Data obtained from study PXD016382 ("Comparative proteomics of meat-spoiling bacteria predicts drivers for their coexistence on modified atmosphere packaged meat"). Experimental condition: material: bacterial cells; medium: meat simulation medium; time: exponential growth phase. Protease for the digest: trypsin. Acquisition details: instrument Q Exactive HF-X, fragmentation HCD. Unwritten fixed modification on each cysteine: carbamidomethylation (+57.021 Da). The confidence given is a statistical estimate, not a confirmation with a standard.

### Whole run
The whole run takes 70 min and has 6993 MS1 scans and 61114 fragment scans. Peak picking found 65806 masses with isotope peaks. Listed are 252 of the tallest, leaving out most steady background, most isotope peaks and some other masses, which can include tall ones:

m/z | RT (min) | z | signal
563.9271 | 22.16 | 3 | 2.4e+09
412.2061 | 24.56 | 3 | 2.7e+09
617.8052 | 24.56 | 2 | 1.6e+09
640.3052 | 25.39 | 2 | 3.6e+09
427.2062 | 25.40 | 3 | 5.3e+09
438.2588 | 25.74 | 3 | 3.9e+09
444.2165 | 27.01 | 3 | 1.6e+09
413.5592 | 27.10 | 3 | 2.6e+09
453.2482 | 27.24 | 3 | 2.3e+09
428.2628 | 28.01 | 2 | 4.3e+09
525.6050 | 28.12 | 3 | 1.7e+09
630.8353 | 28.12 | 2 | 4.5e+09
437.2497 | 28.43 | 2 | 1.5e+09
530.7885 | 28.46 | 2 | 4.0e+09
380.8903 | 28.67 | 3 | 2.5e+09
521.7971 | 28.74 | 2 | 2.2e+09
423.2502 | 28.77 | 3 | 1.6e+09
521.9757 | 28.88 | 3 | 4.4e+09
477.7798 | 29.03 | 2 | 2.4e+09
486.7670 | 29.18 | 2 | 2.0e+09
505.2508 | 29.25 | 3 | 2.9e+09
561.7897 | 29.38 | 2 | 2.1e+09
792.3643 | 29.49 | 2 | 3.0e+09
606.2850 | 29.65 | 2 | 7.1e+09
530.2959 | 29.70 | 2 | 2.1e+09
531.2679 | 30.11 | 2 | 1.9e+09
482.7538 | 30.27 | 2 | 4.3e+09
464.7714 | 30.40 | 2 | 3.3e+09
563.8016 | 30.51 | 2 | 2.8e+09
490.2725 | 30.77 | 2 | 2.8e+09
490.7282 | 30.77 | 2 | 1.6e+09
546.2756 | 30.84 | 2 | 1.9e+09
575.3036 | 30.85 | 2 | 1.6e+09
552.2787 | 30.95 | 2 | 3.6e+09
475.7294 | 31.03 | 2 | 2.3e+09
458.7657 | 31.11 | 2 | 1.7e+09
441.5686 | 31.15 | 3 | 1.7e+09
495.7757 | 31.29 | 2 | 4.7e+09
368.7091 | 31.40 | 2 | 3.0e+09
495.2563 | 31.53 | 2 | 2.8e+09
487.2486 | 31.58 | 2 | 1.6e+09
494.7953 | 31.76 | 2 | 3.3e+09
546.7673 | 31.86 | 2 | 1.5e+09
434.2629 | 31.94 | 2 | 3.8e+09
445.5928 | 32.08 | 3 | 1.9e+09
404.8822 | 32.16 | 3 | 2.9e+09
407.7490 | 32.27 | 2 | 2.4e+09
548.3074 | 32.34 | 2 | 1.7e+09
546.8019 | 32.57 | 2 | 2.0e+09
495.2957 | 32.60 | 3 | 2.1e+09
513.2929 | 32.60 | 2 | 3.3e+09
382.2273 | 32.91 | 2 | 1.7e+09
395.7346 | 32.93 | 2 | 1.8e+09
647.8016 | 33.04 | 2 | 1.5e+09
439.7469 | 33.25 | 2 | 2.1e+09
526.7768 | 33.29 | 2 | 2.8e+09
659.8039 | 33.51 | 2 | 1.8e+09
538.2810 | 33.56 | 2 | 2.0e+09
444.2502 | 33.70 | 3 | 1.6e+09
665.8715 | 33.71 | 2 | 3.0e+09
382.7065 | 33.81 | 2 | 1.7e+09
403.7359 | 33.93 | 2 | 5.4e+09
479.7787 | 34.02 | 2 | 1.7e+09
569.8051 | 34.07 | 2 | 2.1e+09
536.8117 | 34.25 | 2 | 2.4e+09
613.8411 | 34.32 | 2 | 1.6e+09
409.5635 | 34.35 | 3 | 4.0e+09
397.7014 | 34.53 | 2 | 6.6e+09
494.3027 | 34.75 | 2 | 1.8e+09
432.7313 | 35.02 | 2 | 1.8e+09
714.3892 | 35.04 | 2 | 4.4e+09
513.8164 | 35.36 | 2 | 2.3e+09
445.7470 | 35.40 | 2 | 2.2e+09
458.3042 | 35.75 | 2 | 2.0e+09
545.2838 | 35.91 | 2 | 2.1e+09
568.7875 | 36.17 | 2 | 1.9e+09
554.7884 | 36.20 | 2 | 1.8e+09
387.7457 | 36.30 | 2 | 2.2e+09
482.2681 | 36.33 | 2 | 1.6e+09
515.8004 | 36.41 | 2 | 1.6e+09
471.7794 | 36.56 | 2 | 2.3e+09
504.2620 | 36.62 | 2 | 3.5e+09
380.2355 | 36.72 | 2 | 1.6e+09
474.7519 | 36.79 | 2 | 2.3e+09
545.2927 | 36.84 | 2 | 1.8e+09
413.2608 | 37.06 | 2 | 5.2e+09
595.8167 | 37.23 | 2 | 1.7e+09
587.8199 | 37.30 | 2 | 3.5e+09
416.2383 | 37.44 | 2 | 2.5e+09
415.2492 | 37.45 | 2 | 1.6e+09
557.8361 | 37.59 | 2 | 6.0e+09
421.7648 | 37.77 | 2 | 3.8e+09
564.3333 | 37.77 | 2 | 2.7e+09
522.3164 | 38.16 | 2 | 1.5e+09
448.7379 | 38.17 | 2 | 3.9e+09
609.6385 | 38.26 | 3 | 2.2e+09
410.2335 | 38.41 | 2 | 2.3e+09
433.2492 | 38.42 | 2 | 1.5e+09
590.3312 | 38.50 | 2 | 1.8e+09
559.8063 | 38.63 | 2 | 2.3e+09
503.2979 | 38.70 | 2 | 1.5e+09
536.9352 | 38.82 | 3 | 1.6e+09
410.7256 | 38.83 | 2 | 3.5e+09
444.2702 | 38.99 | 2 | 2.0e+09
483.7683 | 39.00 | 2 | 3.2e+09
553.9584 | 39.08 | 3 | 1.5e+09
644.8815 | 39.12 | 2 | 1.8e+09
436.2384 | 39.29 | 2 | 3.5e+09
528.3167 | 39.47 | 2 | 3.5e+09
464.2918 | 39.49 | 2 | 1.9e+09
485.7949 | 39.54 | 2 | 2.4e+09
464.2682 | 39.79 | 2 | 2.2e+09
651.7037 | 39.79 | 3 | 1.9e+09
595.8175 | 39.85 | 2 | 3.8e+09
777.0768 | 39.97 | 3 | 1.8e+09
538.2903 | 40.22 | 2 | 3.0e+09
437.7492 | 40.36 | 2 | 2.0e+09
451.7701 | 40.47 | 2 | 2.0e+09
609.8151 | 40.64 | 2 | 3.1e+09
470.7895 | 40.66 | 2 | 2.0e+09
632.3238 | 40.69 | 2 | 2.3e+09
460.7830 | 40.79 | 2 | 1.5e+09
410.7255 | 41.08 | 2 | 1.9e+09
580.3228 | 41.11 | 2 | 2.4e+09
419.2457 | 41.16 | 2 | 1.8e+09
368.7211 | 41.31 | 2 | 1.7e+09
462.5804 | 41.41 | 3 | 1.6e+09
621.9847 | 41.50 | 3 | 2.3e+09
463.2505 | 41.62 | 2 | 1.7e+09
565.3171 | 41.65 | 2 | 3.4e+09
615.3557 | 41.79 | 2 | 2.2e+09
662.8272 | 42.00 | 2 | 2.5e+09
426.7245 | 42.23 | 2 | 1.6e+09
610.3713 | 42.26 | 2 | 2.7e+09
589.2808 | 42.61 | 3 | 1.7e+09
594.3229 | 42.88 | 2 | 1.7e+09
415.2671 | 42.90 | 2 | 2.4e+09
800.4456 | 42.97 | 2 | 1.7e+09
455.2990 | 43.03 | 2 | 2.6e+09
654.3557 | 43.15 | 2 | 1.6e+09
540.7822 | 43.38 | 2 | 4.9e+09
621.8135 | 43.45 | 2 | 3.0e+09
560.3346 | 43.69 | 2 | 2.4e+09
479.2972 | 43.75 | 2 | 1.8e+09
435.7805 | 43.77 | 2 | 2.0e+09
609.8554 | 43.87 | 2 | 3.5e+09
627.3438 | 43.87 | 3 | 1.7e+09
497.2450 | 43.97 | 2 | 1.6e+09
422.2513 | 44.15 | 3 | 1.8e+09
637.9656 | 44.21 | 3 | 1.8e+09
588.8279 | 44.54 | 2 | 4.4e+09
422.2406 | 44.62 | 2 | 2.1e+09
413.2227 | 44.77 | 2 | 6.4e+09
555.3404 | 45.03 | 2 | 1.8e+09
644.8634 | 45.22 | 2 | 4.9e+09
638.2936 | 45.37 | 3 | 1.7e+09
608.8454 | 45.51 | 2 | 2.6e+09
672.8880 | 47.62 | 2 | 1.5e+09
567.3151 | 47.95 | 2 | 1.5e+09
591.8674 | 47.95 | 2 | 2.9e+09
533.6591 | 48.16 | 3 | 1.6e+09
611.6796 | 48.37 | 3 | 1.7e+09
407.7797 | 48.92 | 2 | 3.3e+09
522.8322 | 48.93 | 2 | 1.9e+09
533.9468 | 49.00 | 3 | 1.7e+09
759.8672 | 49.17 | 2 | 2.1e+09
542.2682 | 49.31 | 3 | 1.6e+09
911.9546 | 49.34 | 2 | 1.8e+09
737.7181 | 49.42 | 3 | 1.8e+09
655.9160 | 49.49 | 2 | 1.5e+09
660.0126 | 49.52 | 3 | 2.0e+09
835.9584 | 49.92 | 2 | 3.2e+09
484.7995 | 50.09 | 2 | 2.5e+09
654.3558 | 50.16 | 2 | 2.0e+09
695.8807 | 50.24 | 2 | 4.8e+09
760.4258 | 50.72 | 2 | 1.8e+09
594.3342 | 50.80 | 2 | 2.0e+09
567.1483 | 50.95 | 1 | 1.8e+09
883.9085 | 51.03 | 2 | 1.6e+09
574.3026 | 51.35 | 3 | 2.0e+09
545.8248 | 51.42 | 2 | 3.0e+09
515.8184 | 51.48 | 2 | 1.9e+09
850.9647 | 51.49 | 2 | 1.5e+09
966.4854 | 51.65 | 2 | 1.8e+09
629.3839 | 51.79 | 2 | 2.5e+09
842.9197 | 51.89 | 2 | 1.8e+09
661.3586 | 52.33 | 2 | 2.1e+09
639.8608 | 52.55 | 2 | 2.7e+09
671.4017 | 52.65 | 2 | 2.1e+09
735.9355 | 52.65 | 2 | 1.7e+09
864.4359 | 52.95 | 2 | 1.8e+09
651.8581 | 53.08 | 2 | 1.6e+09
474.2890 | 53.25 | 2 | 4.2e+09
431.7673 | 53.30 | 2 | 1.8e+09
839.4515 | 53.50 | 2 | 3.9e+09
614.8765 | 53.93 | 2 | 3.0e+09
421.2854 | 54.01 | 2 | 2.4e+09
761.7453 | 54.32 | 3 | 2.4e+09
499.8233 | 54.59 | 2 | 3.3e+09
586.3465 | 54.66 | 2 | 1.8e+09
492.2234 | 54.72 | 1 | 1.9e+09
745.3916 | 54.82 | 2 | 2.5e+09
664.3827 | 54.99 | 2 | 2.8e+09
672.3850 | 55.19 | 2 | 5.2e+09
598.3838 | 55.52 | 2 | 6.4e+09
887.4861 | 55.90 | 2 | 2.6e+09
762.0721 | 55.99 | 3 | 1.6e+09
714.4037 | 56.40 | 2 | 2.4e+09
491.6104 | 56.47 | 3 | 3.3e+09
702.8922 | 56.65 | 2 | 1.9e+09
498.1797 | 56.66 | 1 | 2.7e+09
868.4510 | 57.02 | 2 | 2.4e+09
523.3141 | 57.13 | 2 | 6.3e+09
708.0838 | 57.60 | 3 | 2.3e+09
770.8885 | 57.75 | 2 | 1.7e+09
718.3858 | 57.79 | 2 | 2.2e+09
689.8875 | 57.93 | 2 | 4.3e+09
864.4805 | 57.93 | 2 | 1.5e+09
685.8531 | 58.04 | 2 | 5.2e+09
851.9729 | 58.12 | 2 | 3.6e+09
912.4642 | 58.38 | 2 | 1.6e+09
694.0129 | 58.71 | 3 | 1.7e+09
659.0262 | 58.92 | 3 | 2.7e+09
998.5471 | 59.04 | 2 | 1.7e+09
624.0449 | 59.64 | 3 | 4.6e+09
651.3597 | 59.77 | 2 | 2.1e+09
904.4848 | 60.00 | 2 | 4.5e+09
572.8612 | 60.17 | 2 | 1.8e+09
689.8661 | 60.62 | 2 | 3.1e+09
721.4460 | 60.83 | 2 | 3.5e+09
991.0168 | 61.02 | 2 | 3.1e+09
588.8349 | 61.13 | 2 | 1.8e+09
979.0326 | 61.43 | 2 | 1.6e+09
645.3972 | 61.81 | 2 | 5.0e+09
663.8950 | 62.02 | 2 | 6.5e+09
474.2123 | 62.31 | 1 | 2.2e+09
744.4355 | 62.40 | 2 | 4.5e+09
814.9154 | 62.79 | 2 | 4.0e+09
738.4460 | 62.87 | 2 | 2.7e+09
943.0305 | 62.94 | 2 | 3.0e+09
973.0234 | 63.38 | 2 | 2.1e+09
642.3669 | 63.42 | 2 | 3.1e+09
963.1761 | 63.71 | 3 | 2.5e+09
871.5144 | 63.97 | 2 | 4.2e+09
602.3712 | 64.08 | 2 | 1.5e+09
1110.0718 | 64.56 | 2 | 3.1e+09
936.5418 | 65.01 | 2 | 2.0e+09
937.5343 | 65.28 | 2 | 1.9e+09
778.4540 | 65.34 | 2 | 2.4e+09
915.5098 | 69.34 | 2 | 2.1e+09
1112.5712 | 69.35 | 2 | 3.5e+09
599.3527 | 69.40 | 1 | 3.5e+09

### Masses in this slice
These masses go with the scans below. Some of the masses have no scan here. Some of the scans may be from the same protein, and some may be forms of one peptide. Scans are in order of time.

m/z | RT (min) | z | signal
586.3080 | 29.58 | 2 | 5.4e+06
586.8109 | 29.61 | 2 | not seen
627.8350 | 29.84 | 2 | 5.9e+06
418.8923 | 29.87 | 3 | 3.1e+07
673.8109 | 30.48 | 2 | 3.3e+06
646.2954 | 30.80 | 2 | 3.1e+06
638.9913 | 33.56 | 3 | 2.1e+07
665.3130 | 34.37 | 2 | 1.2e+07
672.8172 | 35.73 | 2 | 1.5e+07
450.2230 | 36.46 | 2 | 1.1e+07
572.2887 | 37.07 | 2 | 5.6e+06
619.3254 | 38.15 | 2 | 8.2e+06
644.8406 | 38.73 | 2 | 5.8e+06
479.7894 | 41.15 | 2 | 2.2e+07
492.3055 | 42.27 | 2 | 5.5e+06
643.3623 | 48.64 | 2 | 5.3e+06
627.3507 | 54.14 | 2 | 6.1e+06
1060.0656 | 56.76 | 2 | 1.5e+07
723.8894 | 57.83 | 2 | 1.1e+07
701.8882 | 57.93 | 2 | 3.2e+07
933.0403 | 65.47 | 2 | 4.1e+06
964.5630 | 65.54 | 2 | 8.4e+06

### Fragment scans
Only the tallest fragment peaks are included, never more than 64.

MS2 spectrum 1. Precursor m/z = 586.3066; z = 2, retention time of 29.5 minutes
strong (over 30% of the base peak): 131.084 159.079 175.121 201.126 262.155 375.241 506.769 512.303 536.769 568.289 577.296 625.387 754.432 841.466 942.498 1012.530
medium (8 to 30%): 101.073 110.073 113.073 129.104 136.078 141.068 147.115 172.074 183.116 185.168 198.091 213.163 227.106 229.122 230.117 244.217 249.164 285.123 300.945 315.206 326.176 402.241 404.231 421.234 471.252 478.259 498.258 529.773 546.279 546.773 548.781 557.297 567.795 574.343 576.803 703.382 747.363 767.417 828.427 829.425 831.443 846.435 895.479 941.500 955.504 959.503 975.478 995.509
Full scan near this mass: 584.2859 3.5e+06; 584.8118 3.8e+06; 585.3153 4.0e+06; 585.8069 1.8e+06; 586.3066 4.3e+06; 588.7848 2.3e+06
Rank 1: GTGNSELHLSR at M+1 (prob. 0.99)
Source protein: Transcription termination factor Rho (rho, A0A2R7ZVK2)
Annotation: 512.303 y4, 625.387 y5, 841.466 y7, 262.155 y2, 375.241 y3, 577.296 parent-NH3++, 1012.530 y9, 201.126 internal LS, 506.769 y9++, 159.079 b2, 754.432 y6, 131.084 a2, 175.121 y1, 576.803 parent-H2O++, 198.091 b3-H2O, 478.259 y8++, 498.258 y9-NH3++, 183.116 internal LS-H2O, 557.297 y10++, 110.073 H immonium, 955.504 y8, 141.068 b2-H2O, 995.509 y9-NH3, 421.234 y7++, 548.781 y10-NH3++, 172.074 internal GN

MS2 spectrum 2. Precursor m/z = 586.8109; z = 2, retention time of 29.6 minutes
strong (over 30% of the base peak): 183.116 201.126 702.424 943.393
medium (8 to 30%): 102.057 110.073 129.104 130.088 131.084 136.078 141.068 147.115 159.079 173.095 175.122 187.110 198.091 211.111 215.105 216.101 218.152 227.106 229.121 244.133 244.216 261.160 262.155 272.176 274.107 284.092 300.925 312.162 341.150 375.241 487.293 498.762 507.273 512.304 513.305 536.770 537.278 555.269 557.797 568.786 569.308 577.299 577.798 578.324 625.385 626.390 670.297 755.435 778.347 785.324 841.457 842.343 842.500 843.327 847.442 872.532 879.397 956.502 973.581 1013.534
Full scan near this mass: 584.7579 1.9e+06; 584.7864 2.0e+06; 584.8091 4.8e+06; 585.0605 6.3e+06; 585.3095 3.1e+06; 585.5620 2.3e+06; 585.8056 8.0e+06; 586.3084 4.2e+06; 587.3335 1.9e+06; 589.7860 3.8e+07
Rank 1: GTGNSELHLSR at M+2 (prob. 0.95)
Source protein: Transcription termination factor Rho (rho, A0A2R7ZVK2)
Annotation: 159.079 b2, 513.305 y4 M+1, 512.304 y4, 375.241 y3, 626.390 y5 M+1, 262.155 y2, 131.084 a2, 175.122 y1, 625.385 y5, 141.068 b2-H2O, 216.101 b3, 102.057 E immonium, 110.073 H immonium, 198.091 b3-H2O

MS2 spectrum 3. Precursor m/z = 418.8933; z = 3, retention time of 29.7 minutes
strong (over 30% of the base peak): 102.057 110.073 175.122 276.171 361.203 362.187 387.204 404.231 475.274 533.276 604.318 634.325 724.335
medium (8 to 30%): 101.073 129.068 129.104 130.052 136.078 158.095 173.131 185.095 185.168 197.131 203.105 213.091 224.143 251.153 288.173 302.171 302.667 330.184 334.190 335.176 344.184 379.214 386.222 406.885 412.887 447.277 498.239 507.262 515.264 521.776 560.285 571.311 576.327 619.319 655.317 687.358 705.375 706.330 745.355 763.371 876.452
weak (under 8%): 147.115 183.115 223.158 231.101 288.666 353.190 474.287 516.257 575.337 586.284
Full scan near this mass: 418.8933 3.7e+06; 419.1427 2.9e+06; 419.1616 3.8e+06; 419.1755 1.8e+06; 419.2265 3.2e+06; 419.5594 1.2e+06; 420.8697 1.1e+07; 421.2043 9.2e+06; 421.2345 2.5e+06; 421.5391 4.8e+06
Rank 1: QIHLETEQTR (prob. 0.99)
Source protein: Transcription termination factor Rho (rho, A0A2R7ZVK2)
Annotation: 404.231 y3, 362.187 b3-NH3, 102.057 E immonium, 634.325 y5, 175.122 y1, 276.171 y2, 361.203 b3-H2O, 533.276 y4, 110.073 H immonium, 475.274 b4-NH3, 387.204 y3-NH3, 604.318 b5-NH3, 515.264 y4-H2O, 763.371 y6, 251.153 internal IH, 101.073 a1, 876.452 y7, 302.171 b5-H2O++, 386.222 y3-H2O, 379.214 b3, 412.887 parent-H2O+++, 507.262 y8++, 745.355 y6-H2O, 344.184 internal LET, 224.143 b2-H2O, 203.105 internal ET-CO, 213.091 internal ET-H2O, 158.095 y1-NH3, 231.101 internal ET, 353.190 b6-NH3++, 474.287 b4-H2O, 223.158 internal IH-CO

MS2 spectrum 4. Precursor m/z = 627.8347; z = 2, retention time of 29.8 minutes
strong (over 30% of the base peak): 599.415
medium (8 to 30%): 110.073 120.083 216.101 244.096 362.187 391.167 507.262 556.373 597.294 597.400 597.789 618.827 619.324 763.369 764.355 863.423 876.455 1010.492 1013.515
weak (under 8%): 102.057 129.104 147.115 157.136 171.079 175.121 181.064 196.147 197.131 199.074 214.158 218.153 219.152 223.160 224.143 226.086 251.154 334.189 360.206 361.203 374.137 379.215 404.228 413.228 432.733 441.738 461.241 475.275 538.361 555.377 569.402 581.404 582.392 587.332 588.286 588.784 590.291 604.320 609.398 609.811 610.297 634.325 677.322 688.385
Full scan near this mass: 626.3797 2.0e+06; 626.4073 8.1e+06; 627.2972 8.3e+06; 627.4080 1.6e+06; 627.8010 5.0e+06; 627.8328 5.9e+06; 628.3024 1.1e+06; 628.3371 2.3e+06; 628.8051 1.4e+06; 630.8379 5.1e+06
Same neutral mass as scan 3, in a different charge state and at about the same time. The peaks in common include that scan's b3, y1, y3, y5, y6, y7 and y8++.
Rank 1: QIHLETEQTR (prob. 0.99)
Source protein: Transcription termination factor Rho (rho, A0A2R7ZVK2)
Annotation: 619.324 parent-NH3++, 507.262 y8++, 618.827 parent-H2O++, 763.369 y6, 876.455 y7, 110.073 H immonium, 1013.515 y8, 362.187 b3-NH3, 634.325 y5, 224.143 b2-H2O, 214.158 a2, 379.215 b3, 175.121 y1, 361.203 b3-H2O, 102.057 E immonium, 404.228 y3, 475.275 b4-NH3, 604.320 b5-NH3

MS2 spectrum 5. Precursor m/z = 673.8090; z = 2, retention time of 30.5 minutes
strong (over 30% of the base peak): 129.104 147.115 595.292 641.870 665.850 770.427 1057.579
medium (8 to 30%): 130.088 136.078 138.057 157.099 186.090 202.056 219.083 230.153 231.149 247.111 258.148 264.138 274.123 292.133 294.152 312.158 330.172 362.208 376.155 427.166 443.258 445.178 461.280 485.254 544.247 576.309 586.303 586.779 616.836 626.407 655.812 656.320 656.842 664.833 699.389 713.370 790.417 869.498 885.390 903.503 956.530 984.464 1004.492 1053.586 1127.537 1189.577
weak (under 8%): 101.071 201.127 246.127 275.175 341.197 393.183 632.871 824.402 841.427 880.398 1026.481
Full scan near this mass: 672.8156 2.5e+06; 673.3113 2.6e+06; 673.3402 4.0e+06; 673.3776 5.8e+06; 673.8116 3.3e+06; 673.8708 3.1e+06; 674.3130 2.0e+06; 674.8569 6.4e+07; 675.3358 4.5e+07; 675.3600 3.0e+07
Rank 1: AM(ox)TGDSLEYTNK at M+1 (prob. 0.60)
Source protein: Transcription termination factor Rho (rho, A0A2R7ZVK2), if the peptide is right
Annotation: 129.104 y1-H2O, 147.115 y1, 362.208 y3, 292.133 a3, 1127.537 y10, 130.088 y1-NH3, 219.083 b2, 136.078 Y immonium, 1026.481 y9

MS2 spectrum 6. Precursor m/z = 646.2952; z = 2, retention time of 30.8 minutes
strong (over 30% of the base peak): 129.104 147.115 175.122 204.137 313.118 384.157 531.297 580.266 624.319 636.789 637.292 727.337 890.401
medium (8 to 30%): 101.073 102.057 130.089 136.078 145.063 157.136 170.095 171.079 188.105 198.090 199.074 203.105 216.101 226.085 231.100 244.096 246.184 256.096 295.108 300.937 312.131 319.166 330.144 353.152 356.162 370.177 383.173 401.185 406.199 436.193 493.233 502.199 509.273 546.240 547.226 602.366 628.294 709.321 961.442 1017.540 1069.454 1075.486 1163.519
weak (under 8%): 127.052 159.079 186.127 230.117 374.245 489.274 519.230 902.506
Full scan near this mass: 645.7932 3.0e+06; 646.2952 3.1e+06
Rank 1: QSNAYFSSSDGK at M+1 (prob. 0.99)
Source protein: Cellobiose phosphorylase (MX635_02795, A0AAW8R793)
Annotation: 727.337 y7, 637.292 parent-H2O++ M+1, 384.157 b4-NH3, 313.118 b3-NH3, 636.789 parent-H2O++, 580.266 y6, 890.401 y8, 204.137 y2, 129.104 y1-H2O, 147.115 y1, 493.233 y5, 101.073 a1, 216.101 b2, 198.090 b2-H2O, 1075.486 y10, 961.442 y9, 136.078 Y immonium, 406.199 y4, 199.074 b2-NH3, 130.089 y1-NH3, 547.226 b5-NH3, 436.193 internal SNAY, 383.173 b4-H2O, 188.105 a2, 319.166 y3, 401.185 b4, 546.240 b5-H2O, 312.131 b3-H2O, 709.321 y7-H2O, 330.144 b3, 186.127 y2-H2O

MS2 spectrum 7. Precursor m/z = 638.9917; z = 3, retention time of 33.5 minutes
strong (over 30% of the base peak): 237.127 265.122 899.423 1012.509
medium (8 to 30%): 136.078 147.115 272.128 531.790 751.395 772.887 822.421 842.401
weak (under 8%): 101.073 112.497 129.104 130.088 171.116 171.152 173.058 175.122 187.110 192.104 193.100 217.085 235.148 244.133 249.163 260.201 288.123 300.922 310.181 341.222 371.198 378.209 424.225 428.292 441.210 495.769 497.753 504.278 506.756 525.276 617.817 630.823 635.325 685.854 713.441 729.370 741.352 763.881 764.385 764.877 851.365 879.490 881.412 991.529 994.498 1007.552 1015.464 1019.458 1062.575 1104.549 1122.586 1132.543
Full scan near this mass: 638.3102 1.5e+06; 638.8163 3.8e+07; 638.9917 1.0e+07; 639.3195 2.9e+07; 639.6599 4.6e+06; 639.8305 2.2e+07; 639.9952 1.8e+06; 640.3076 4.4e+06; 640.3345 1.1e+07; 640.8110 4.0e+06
Rank 1: GDVVSSTFDQKPENHVR (prob. 0.99)
Source protein: Transcription termination factor Rho (rho, A0A2R7ZVK2)
Annotation: 772.887 y13++, 272.128 b3, 751.395 y6, 822.421 y14++, 729.370 y12++, 101.073 Q immonium, 879.490 y7, 175.122 y1, 685.854 y11++, 244.133 a3, 764.385 y13-H2O++ M+1, 1007.552 y8, 173.058 b2, 1122.586 y9, 504.278 y8++, 763.881 y13-H2O++, 635.325 y10++, 495.769 y8-NH3++, 371.198 b4
Likely interfering peptide: TYIGTTDTNYK, charge 2, m/z 638.81; its peaks: 147.115 y1, 265.122 b2, 310.181 y2, 378.209 b3, 424.225 y3, 525.276 y4, 741.352 y6, 842.401 y7, 899.423 y8, 1012.509 y9

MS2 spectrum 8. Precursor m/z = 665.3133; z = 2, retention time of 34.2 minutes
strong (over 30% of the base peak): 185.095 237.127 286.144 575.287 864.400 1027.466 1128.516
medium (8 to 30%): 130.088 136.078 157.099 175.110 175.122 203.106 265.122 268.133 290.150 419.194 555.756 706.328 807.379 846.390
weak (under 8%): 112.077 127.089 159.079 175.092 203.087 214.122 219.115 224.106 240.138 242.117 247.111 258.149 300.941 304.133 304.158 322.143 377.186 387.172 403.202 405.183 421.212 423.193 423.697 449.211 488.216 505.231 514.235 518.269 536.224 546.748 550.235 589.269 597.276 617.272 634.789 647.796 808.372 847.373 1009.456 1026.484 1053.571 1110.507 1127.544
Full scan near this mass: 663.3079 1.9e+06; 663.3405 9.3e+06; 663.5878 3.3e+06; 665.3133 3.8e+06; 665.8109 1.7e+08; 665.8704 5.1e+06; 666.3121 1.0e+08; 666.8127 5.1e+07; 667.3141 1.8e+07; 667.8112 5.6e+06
Rank 1: AMTGDSLEYTNK (prob. 0.60)
Source protein: Transcription termination factor Rho (rho, A0A2R7ZVK2), if the peptide is right
Annotation: 130.088 y1-NH3, 555.756 y10-NH3++, 136.078 Y immonium, 1009.456 y9-NH3, 304.133 b3, 1110.507 y10-NH3, 175.092 a2, 1127.544 y10, 505.231 y9-NH3++, 203.087 b2, 1026.484 y9

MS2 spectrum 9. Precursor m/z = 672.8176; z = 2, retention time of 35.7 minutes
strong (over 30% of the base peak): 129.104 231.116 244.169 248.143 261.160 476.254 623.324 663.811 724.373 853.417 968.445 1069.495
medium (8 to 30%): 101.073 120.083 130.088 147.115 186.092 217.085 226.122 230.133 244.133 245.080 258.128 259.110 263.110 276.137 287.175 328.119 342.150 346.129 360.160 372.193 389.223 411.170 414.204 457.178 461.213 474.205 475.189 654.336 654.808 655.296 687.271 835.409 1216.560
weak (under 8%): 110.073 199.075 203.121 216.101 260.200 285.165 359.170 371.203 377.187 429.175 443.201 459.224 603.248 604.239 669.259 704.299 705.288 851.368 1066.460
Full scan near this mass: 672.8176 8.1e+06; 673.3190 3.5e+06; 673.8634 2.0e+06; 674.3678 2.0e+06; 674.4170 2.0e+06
Rank 1: QFTDETFSQNK (prob. 0.99)
Source protein: Transcription termination factor Rho (rho, A0A2R7ZVK2)
Annotation: 663.811 parent-H2O++, 1069.495 y9, 248.143 a2, 476.254 y4, 724.373 y6, 129.104 y1-H2O, 623.324 y5, 261.160 y2, 968.445 y8, 853.417 y7, 217.085 internal TD, 120.083 F immonium, 360.160 b3-NH3, 276.137 b2, 147.115 y1, 475.189 b4-NH3, 259.110 b2-NH3, 346.129 internal TDE, 245.080 internal DE, 258.128 b2-H2O, 474.205 b4-H2O, 101.073 a1, 372.193 y3-NH3, 328.119 internal TDE-H2O, 835.409 y7-H2O, 389.223 y3, 244.133 y2-NH3, 130.088 y1-NH3, 1216.560 y10, 705.288 b6-NH3, 216.101 internal SQ, 199.075 internal TD-H2O, 851.368 b7-H2O, 603.248 b5-H2O, 604.239 b5-NH3, 459.224 y4-NH3, 377.187 b3, 704.299 b6-H2O, 1066.460 b9-H2O

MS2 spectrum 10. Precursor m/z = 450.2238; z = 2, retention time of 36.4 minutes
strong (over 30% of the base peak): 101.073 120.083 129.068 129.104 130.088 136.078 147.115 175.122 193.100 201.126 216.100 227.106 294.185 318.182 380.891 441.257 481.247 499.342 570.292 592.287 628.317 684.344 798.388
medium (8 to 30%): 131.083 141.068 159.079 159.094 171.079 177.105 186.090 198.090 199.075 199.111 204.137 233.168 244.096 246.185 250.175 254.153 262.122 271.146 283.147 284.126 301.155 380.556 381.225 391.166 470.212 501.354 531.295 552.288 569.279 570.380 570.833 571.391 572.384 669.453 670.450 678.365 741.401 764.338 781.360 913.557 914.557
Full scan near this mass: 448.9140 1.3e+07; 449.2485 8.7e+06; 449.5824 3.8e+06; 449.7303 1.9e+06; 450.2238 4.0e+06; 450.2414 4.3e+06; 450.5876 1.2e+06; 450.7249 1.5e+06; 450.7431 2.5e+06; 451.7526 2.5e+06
Rank 1: TNNEFFK (prob. 0.99)
Source protein: Transcription termination factor Rho (rho, A0A2R7ZVK2)
Annotation: 120.083 F immonium, 147.115 y1, 129.104 y1-H2O, 294.185 y2, 684.344 y5, 130.088 y1-NH3, 216.100 b2, 441.257 y3, 798.388 y6, 781.360 y6-NH3, 391.166 internal NEF, 199.075 b2-NH3, 198.090 b2-H2O, 552.288 y4-H2O
Likely interfering peptide: GTIFYNGK, charge 2, m/z 450.24; its peaks: 159.079 b2, 204.137 y2, 318.182 y3, 481.247 y4, 628.317 y5, 741.401 y6

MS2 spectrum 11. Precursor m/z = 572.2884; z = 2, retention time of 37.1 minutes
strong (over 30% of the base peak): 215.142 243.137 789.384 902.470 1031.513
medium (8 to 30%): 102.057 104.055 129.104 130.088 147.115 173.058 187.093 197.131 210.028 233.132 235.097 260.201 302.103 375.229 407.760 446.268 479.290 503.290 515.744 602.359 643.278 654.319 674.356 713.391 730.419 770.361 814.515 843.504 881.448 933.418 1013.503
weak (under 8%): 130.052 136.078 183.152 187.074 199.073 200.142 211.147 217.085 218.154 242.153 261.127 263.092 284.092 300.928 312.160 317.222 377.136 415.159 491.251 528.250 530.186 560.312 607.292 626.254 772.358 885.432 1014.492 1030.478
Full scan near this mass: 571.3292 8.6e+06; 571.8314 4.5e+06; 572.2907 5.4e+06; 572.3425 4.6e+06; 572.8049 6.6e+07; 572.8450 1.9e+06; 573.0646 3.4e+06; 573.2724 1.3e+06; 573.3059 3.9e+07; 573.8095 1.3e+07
Rank 1: IPYYSQMNK (prob. 0.90)
Source protein: Transcription termination factor Rho (rho, A0A2R7ZVK2)
Annotation: 147.115 y1, 515.744 y8++, 129.104 y1-H2O, 770.361 y6, 130.088 y1-NH3, 933.418 y7, 104.055 M immonium, 607.292 y5, 1030.478 y8, 136.078 Y immonium, 211.147 b2, 183.152 a2
Likely interfering peptide: MMNIYSEQK, charge 2, m/z 572.27; its peaks: 263.092 b2, 377.136 b3, 491.251 y4, 654.319 y5, 881.448 y7

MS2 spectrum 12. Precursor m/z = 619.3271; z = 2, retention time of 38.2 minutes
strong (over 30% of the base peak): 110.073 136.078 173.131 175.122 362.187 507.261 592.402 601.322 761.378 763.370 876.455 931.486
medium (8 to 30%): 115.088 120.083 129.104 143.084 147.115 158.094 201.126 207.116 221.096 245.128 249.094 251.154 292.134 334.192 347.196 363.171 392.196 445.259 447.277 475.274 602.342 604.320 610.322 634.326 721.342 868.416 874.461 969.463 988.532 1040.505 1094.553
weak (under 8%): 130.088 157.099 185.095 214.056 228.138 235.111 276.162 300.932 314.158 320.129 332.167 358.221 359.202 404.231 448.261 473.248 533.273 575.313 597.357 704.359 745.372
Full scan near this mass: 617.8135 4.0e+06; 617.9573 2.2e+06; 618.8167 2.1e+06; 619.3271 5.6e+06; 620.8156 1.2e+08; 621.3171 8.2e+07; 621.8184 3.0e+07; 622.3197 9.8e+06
Relative to scan 4, this peptide measures about 17.02 Da lighter. The peaks in common include scan 4's y1, y3, y5, y6, y7 and y8++.
Rank 1: (pyro)-QIHLETEQTR (prob. 0.90)
Source protein: Transcription termination factor Rho (rho, A0A2R7ZVK2)
Annotation: 362.187 b3, 763.370 y6, 175.122 y1, 876.455 y7, 507.261 y8++, 110.073 H immonium, 634.326 y5, 475.274 b4, 610.322 parent-H2O++, 334.192 a3, 158.094 y1-NH3, 447.277 a4, 604.320 b5, 207.116 b2-H2O, 404.231 y3, 533.273 y4
Likely interfering peptide: AAYGIGEEVAEK, charge 2, m/z 618.82; its peaks: 143.084 b2, 147.115 y1, 347.196 y3, 363.171 b4, 575.313 y5, 704.359 y6, 761.378 y7, 874.461 y8, 931.486 y9, 1094.553 y10

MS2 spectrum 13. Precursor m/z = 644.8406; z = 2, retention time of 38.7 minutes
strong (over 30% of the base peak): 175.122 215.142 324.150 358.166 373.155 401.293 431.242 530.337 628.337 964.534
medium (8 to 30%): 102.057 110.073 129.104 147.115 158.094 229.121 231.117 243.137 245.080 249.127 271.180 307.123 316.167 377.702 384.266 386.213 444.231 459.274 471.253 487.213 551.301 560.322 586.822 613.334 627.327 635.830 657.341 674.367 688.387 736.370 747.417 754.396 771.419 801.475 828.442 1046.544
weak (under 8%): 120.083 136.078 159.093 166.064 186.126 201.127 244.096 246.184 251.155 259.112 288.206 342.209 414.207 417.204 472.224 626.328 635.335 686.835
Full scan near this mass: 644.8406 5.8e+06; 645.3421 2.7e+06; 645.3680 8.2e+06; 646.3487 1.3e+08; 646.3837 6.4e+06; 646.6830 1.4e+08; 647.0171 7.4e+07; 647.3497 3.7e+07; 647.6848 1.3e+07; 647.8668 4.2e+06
Rank 1: IEGNQMQEIVK (prob. 0.85) or WHYIGNLQTR at M+1 (prob. 0.05)
Source protein: Cellobiose phosphorylase (MX635_02795, A0AAW8R793)
Annotation, taking the likeliest candidate: 215.142 a2, 129.104 y1-H2O, 1046.544 y9, 635.830 parent-H2O++, 243.137 b2, 147.115 y1, 102.057 E immonium, 747.417 y6, 414.207 b4, 246.184 y2

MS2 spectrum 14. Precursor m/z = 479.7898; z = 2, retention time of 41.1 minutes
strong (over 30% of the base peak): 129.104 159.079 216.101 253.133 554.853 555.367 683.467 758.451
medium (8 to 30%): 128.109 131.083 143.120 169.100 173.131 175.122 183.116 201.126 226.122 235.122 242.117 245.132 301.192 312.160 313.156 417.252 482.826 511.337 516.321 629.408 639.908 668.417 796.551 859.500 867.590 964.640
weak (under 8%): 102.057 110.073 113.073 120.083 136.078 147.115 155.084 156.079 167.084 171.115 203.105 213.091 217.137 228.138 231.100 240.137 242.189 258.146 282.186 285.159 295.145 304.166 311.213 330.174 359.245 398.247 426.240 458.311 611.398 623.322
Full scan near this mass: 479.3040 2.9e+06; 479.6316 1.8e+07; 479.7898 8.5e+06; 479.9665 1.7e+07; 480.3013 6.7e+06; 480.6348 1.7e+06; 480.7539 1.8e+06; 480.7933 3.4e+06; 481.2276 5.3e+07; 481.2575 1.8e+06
Rank 1: VTELVLER (prob. 0.99)
Source protein: Transcription termination factor Rho (rho, A0A2R7ZVK2)
Annotation: 758.451 y6, 629.408 y5, 175.122 y1, 173.131 a2, 859.500 y7, 516.321 y4, 417.252 y3, 201.126 b2, 183.116 b2-H2O, 312.160 b3-H2O, 611.398 y5-H2O, 102.057 E immonium, 330.174 b3, 304.166 y2
Likely interfering peptide: TGGLSGPAIKPVAIR, charge 3, m/z 479.63; its peaks: 159.079 b2, 216.101 b3, 359.245 y3, 555.367 y5, 683.467 y6, 796.551 y7, 867.590 y8, 964.640 y9

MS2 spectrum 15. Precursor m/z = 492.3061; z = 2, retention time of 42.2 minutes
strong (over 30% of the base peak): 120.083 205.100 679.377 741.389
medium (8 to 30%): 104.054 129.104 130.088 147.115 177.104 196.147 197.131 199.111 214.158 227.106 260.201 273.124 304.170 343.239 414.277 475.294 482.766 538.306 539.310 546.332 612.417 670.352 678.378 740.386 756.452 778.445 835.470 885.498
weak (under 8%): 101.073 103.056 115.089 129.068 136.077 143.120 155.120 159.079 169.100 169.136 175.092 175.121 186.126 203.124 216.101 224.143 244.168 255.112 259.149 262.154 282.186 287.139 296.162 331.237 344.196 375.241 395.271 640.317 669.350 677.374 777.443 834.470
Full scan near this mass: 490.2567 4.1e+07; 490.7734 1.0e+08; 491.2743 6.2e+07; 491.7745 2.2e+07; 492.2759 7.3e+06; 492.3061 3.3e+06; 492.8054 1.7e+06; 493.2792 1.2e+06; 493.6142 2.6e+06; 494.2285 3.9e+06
Rank 1: GTNVPAILAK (prob. 0.90)
Source protein: Cellobiose phosphorylase (MX635_02795, A0AAW8R793)
Annotation: 612.417 y6, 147.115 y1, 129.104 y1-H2O, 130.088 y1-NH3, 273.124 b3, 255.112 b3-H2O, 159.079 b2, 331.237 y3
Likely interfering peptide: FGVMASQLK, charge 2, m/z 490.77; its peaks: 205.100 b2, 260.201 y2, 304.170 b3, 475.294 y4, 546.332 y5, 677.374 y6

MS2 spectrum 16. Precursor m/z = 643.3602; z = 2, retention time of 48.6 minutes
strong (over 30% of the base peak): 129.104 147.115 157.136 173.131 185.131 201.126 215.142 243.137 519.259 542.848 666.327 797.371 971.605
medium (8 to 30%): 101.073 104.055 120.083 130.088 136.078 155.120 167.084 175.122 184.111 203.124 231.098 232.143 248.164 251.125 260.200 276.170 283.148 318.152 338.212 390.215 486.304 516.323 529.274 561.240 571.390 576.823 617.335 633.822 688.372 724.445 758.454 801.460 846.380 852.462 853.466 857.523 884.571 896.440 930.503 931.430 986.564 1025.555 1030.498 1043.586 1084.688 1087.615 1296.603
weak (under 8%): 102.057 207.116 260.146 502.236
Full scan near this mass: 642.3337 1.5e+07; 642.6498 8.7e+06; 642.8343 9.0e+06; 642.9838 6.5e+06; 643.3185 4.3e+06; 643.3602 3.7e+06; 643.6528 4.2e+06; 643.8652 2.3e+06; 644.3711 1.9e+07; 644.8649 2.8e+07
Rank 1: ELLELAQNVEK (prob. 0.99)
Source protein: Cellobiose phosphorylase (MX635_02795, A0AAW8R793)
Annotation: 129.104 y1-H2O, 243.137 b2, 215.142 a2, 147.115 y1, 688.372 y6, 801.460 y7, 930.503 y8, 130.088 y1-NH3, 1043.586 y9, 101.073 Q immonium, 338.212 b3-H2O, 617.335 y5, 102.057 a1
Likely interfering peptide: AIADMKDGEVVMFENTR, charge 3, m/z 642.65; its peaks: 175.122 y1, 185.131 b2, 276.170 y2, 390.215 y3, 502.236 b5, 519.259 y4, 666.327 y5, 797.371 y6, 896.440 y7, 931.430 b9, 1030.498 b10, 1296.603 y11

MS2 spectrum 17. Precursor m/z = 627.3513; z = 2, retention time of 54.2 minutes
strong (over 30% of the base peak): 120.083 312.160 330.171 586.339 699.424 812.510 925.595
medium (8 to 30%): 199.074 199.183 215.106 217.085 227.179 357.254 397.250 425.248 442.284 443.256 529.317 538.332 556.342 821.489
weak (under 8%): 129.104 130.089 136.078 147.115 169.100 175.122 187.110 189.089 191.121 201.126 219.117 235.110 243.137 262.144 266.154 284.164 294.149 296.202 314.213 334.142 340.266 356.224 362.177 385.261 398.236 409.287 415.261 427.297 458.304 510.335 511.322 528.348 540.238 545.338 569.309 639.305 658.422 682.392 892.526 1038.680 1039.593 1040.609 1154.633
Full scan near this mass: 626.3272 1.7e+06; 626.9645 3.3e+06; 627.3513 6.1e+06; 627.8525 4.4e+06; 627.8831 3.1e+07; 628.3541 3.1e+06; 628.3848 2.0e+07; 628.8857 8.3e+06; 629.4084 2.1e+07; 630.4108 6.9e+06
Rank 1: VDFAYLSTPLK (prob. 0.99)
Source protein: Cellobiose phosphorylase (MX635_02795, A0AAW8R793)
Annotation: 120.083 F immonium, 821.489 y7, 357.254 y3, 215.106 b2, 658.422 y6, 892.526 y8, 362.177 b3, 136.078 Y immonium, 147.115 y1, 545.338 y5, 1039.593 y9, 187.110 a2, 129.104 y1-H2O, 1154.633 y10, 458.304 y4, 130.089 y1-NH3
Likely interfering peptide: ESILIIGSGPIR, charge 2, m/z 627.88; its peaks: 175.122 y1, 217.085 b2, 330.171 b3, 385.261 y3, 442.284 y4, 443.256 b4, 529.317 y5, 556.342 b5, 586.339 y6, 699.424 y7, 812.510 y8, 925.595 y9, 1038.680 y10

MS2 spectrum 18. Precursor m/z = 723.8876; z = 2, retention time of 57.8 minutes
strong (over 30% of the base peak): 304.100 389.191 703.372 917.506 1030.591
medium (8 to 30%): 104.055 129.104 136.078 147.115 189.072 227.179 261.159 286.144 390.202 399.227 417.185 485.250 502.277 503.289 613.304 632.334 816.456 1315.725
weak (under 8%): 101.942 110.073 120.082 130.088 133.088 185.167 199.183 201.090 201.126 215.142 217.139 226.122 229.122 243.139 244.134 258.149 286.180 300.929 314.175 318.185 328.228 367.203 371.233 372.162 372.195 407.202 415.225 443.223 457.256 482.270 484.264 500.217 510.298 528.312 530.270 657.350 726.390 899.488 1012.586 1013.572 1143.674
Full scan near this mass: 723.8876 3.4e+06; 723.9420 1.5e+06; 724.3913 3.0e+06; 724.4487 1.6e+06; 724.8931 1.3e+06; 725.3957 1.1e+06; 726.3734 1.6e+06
Rank 1: MGDLLTLAELENK (prob. 0.99)
Source protein: Transcription termination factor Rho (rho, A0A2R7ZVK2)
Annotation: 304.100 b3, 917.506 y8, 1030.591 y9, 389.191 a4, 703.372 y6, 104.055 M immonium, 417.185 b4, 816.456 y7, 261.159 y2, 503.289 y4, 129.104 y1-H2O, 286.144 internal GDL, 632.334 y5, 390.202 y3, 502.277 a5, 147.115 y1, 189.072 b2, 399.227 internal GDLL, 1315.725 y12, 227.179 internal LL, 613.304 b6-H2O, 530.270 b5, 415.225 internal TLAE, 199.183 internal LL-CO, 201.126 internal DL-CO, 215.142 internal LT, 314.175 internal LAE, 229.122 internal DL, 372.195 y3-H2O, 244.134 y2-NH3, 1143.674 y10, 1012.586 y9-H2O, 899.488 y8-H2O, 726.390 b7-H2O, 243.139 internal EL, 286.180 internal TLA, 130.088 y1-NH3, 201.090 internal AE, 1013.572 y9-NH3, 328.228 internal LLT, 443.223 internal AELE

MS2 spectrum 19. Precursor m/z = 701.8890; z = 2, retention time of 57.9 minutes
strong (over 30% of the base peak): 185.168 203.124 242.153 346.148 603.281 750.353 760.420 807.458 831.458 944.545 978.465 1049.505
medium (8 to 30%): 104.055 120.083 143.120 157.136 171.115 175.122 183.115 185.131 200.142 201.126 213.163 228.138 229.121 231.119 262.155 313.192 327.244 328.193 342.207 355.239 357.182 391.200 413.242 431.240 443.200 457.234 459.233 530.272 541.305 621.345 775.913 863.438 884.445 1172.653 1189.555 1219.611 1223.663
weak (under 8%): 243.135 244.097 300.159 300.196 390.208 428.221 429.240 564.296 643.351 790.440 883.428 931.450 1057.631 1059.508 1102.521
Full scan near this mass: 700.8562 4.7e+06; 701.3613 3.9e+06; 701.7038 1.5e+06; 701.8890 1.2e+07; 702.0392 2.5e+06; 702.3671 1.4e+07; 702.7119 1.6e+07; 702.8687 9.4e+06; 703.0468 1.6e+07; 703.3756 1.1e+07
Rank 1: MVDILAPVGFGQR (prob. 0.99)
Source protein: Transcription termination factor Rho (rho, A0A2R7ZVK2)
Annotation: 760.420 y7, 346.148 b3, 831.458 y8, 944.545 y9, 203.124 a2, 1172.653 y11, 231.119 b2, 459.233 b4, 431.240 a4, 120.083 F immonium, 104.055 M immonium, 175.122 y1, 328.193 internal VDI, 342.207 internal DIL, 413.242 internal DILA, 643.351 b6, 564.296 y5, 1057.631 y10

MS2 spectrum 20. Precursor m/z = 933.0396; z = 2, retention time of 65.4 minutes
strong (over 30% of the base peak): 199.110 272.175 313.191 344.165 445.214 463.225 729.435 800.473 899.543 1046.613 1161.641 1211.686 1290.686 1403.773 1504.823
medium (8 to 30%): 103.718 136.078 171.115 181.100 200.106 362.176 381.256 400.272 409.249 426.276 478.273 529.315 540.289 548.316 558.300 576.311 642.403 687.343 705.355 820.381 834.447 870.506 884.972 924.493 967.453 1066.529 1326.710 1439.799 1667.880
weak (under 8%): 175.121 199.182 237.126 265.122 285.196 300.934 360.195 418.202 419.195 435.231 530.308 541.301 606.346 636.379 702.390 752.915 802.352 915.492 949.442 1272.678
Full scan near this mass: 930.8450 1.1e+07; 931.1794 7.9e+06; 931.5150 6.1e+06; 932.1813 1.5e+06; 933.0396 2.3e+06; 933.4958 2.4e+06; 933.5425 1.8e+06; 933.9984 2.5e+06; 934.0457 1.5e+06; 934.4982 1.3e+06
Rank 1: QALILDPMLPVELGEVK (prob. 0.90)
Source protein: Cellobiose phosphorylase (MX635_02795, A0AAW8R793)
Annotation: 1211.686 y11, 313.191 b3, 870.506 y8, 426.276 b4, 1326.710 y12, 1439.799 y13, 200.106 b2, 409.249 b4-NH3, 636.379 b6-H2O, 606.346 y11++, 285.196 a3

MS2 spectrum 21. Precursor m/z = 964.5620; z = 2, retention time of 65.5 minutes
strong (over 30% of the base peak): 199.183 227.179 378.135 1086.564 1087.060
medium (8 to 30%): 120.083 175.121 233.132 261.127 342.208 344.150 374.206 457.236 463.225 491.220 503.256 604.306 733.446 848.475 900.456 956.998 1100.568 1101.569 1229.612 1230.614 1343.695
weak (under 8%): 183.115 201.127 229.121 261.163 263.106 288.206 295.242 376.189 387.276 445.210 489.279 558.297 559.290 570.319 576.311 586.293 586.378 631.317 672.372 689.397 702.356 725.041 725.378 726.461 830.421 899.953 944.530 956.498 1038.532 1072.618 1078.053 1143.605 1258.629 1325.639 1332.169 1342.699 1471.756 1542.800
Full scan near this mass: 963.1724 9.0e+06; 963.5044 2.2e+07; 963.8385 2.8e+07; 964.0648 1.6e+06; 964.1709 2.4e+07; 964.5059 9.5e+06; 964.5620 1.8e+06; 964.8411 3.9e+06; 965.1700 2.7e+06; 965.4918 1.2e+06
Rank 1: ILDDLTAIQAFPLIGGAAK at M+1 (prob. 0.60)
Source protein: Cellobiose phosphorylase (MX635_02795, A0AAW8R793), if the peptide is right
Annotation: 199.183 a2, 227.179 b2, 120.083 F immonium, 457.236 b4, 344.150 internal LDD, 342.208 b3, 726.461 y8, 201.127 y2-NH3, 570.319 b5

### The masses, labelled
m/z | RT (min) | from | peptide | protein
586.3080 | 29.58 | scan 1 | GTGNSELHLSR at M+1 | rho
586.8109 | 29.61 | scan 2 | GTGNSELHLSR at M+2 | rho
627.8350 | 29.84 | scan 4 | QIHLETEQTR | rho
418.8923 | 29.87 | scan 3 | QIHLETEQTR | rho
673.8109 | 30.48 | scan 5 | AM(ox)TGDSLEYTNK at M+1 (uncertain) | rho, if the peptide is right
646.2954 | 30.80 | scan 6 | QSNAYFSSSDGK at M+1 | Cellobiose phosphorylase (A0AAW8R793)
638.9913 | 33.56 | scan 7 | GDVVSSTFDQKPENHVR | rho
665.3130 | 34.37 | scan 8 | AMTGDSLEYTNK (uncertain) | rho, if the peptide is right
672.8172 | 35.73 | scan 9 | QFTDETFSQNK | rho
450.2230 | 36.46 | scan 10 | TNNEFFK | rho
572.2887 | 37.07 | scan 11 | IPYYSQMNK | rho
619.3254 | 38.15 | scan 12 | (pyro)-QIHLETEQTR | rho
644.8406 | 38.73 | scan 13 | IEGNQMQEIVK | Cellobiose phosphorylase (A0AAW8R793)
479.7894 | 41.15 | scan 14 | VTELVLER | rho
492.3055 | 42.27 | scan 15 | GTNVPAILAK | Cellobiose phosphorylase (A0AAW8R793)
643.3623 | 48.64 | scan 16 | ELLELAQNVEK | Cellobiose phosphorylase (A0AAW8R793)
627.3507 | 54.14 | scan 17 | VDFAYLSTPLK | Cellobiose phosphorylase (A0AAW8R793)
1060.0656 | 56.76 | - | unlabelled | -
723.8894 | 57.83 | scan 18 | MGDLLTLAELENK | rho
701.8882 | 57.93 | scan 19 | MVDILAPVGFGQR | rho
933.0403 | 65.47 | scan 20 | QALILDPMLPVELGEVK | Cellobiose phosphorylase (A0AAW8R793)
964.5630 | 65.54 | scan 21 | ILDDLTAIQAFPLIGGAAK at M+1 (uncertain) | Cellobiose phosphorylase (A0AAW8R793), if the peptide is right

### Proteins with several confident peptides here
- Scans 1, 2, 3, 4, 7, 9, 10, 11, 12, 14, 18 and 19: 9 peptides of Transcription termination factor Rho (rho, A0A2R7ZVK2). These scans cover residues 1-13, 27-35, 147-156, 161-173, 225-249, 337-347 and 407-424 of its 431 residues. Scans 5 and 8 may belong here too.
- Scans 6, 13, 15, 16, 17 and 20: 6 peptides of Cellobiose phosphorylase (MX635_02795, A0AAW8R793). These scans cover residues 194-203, 804-814, 965-976, 1027-1054 and 1089-1099 of its 1114 residues. Scan 21 may belong here too.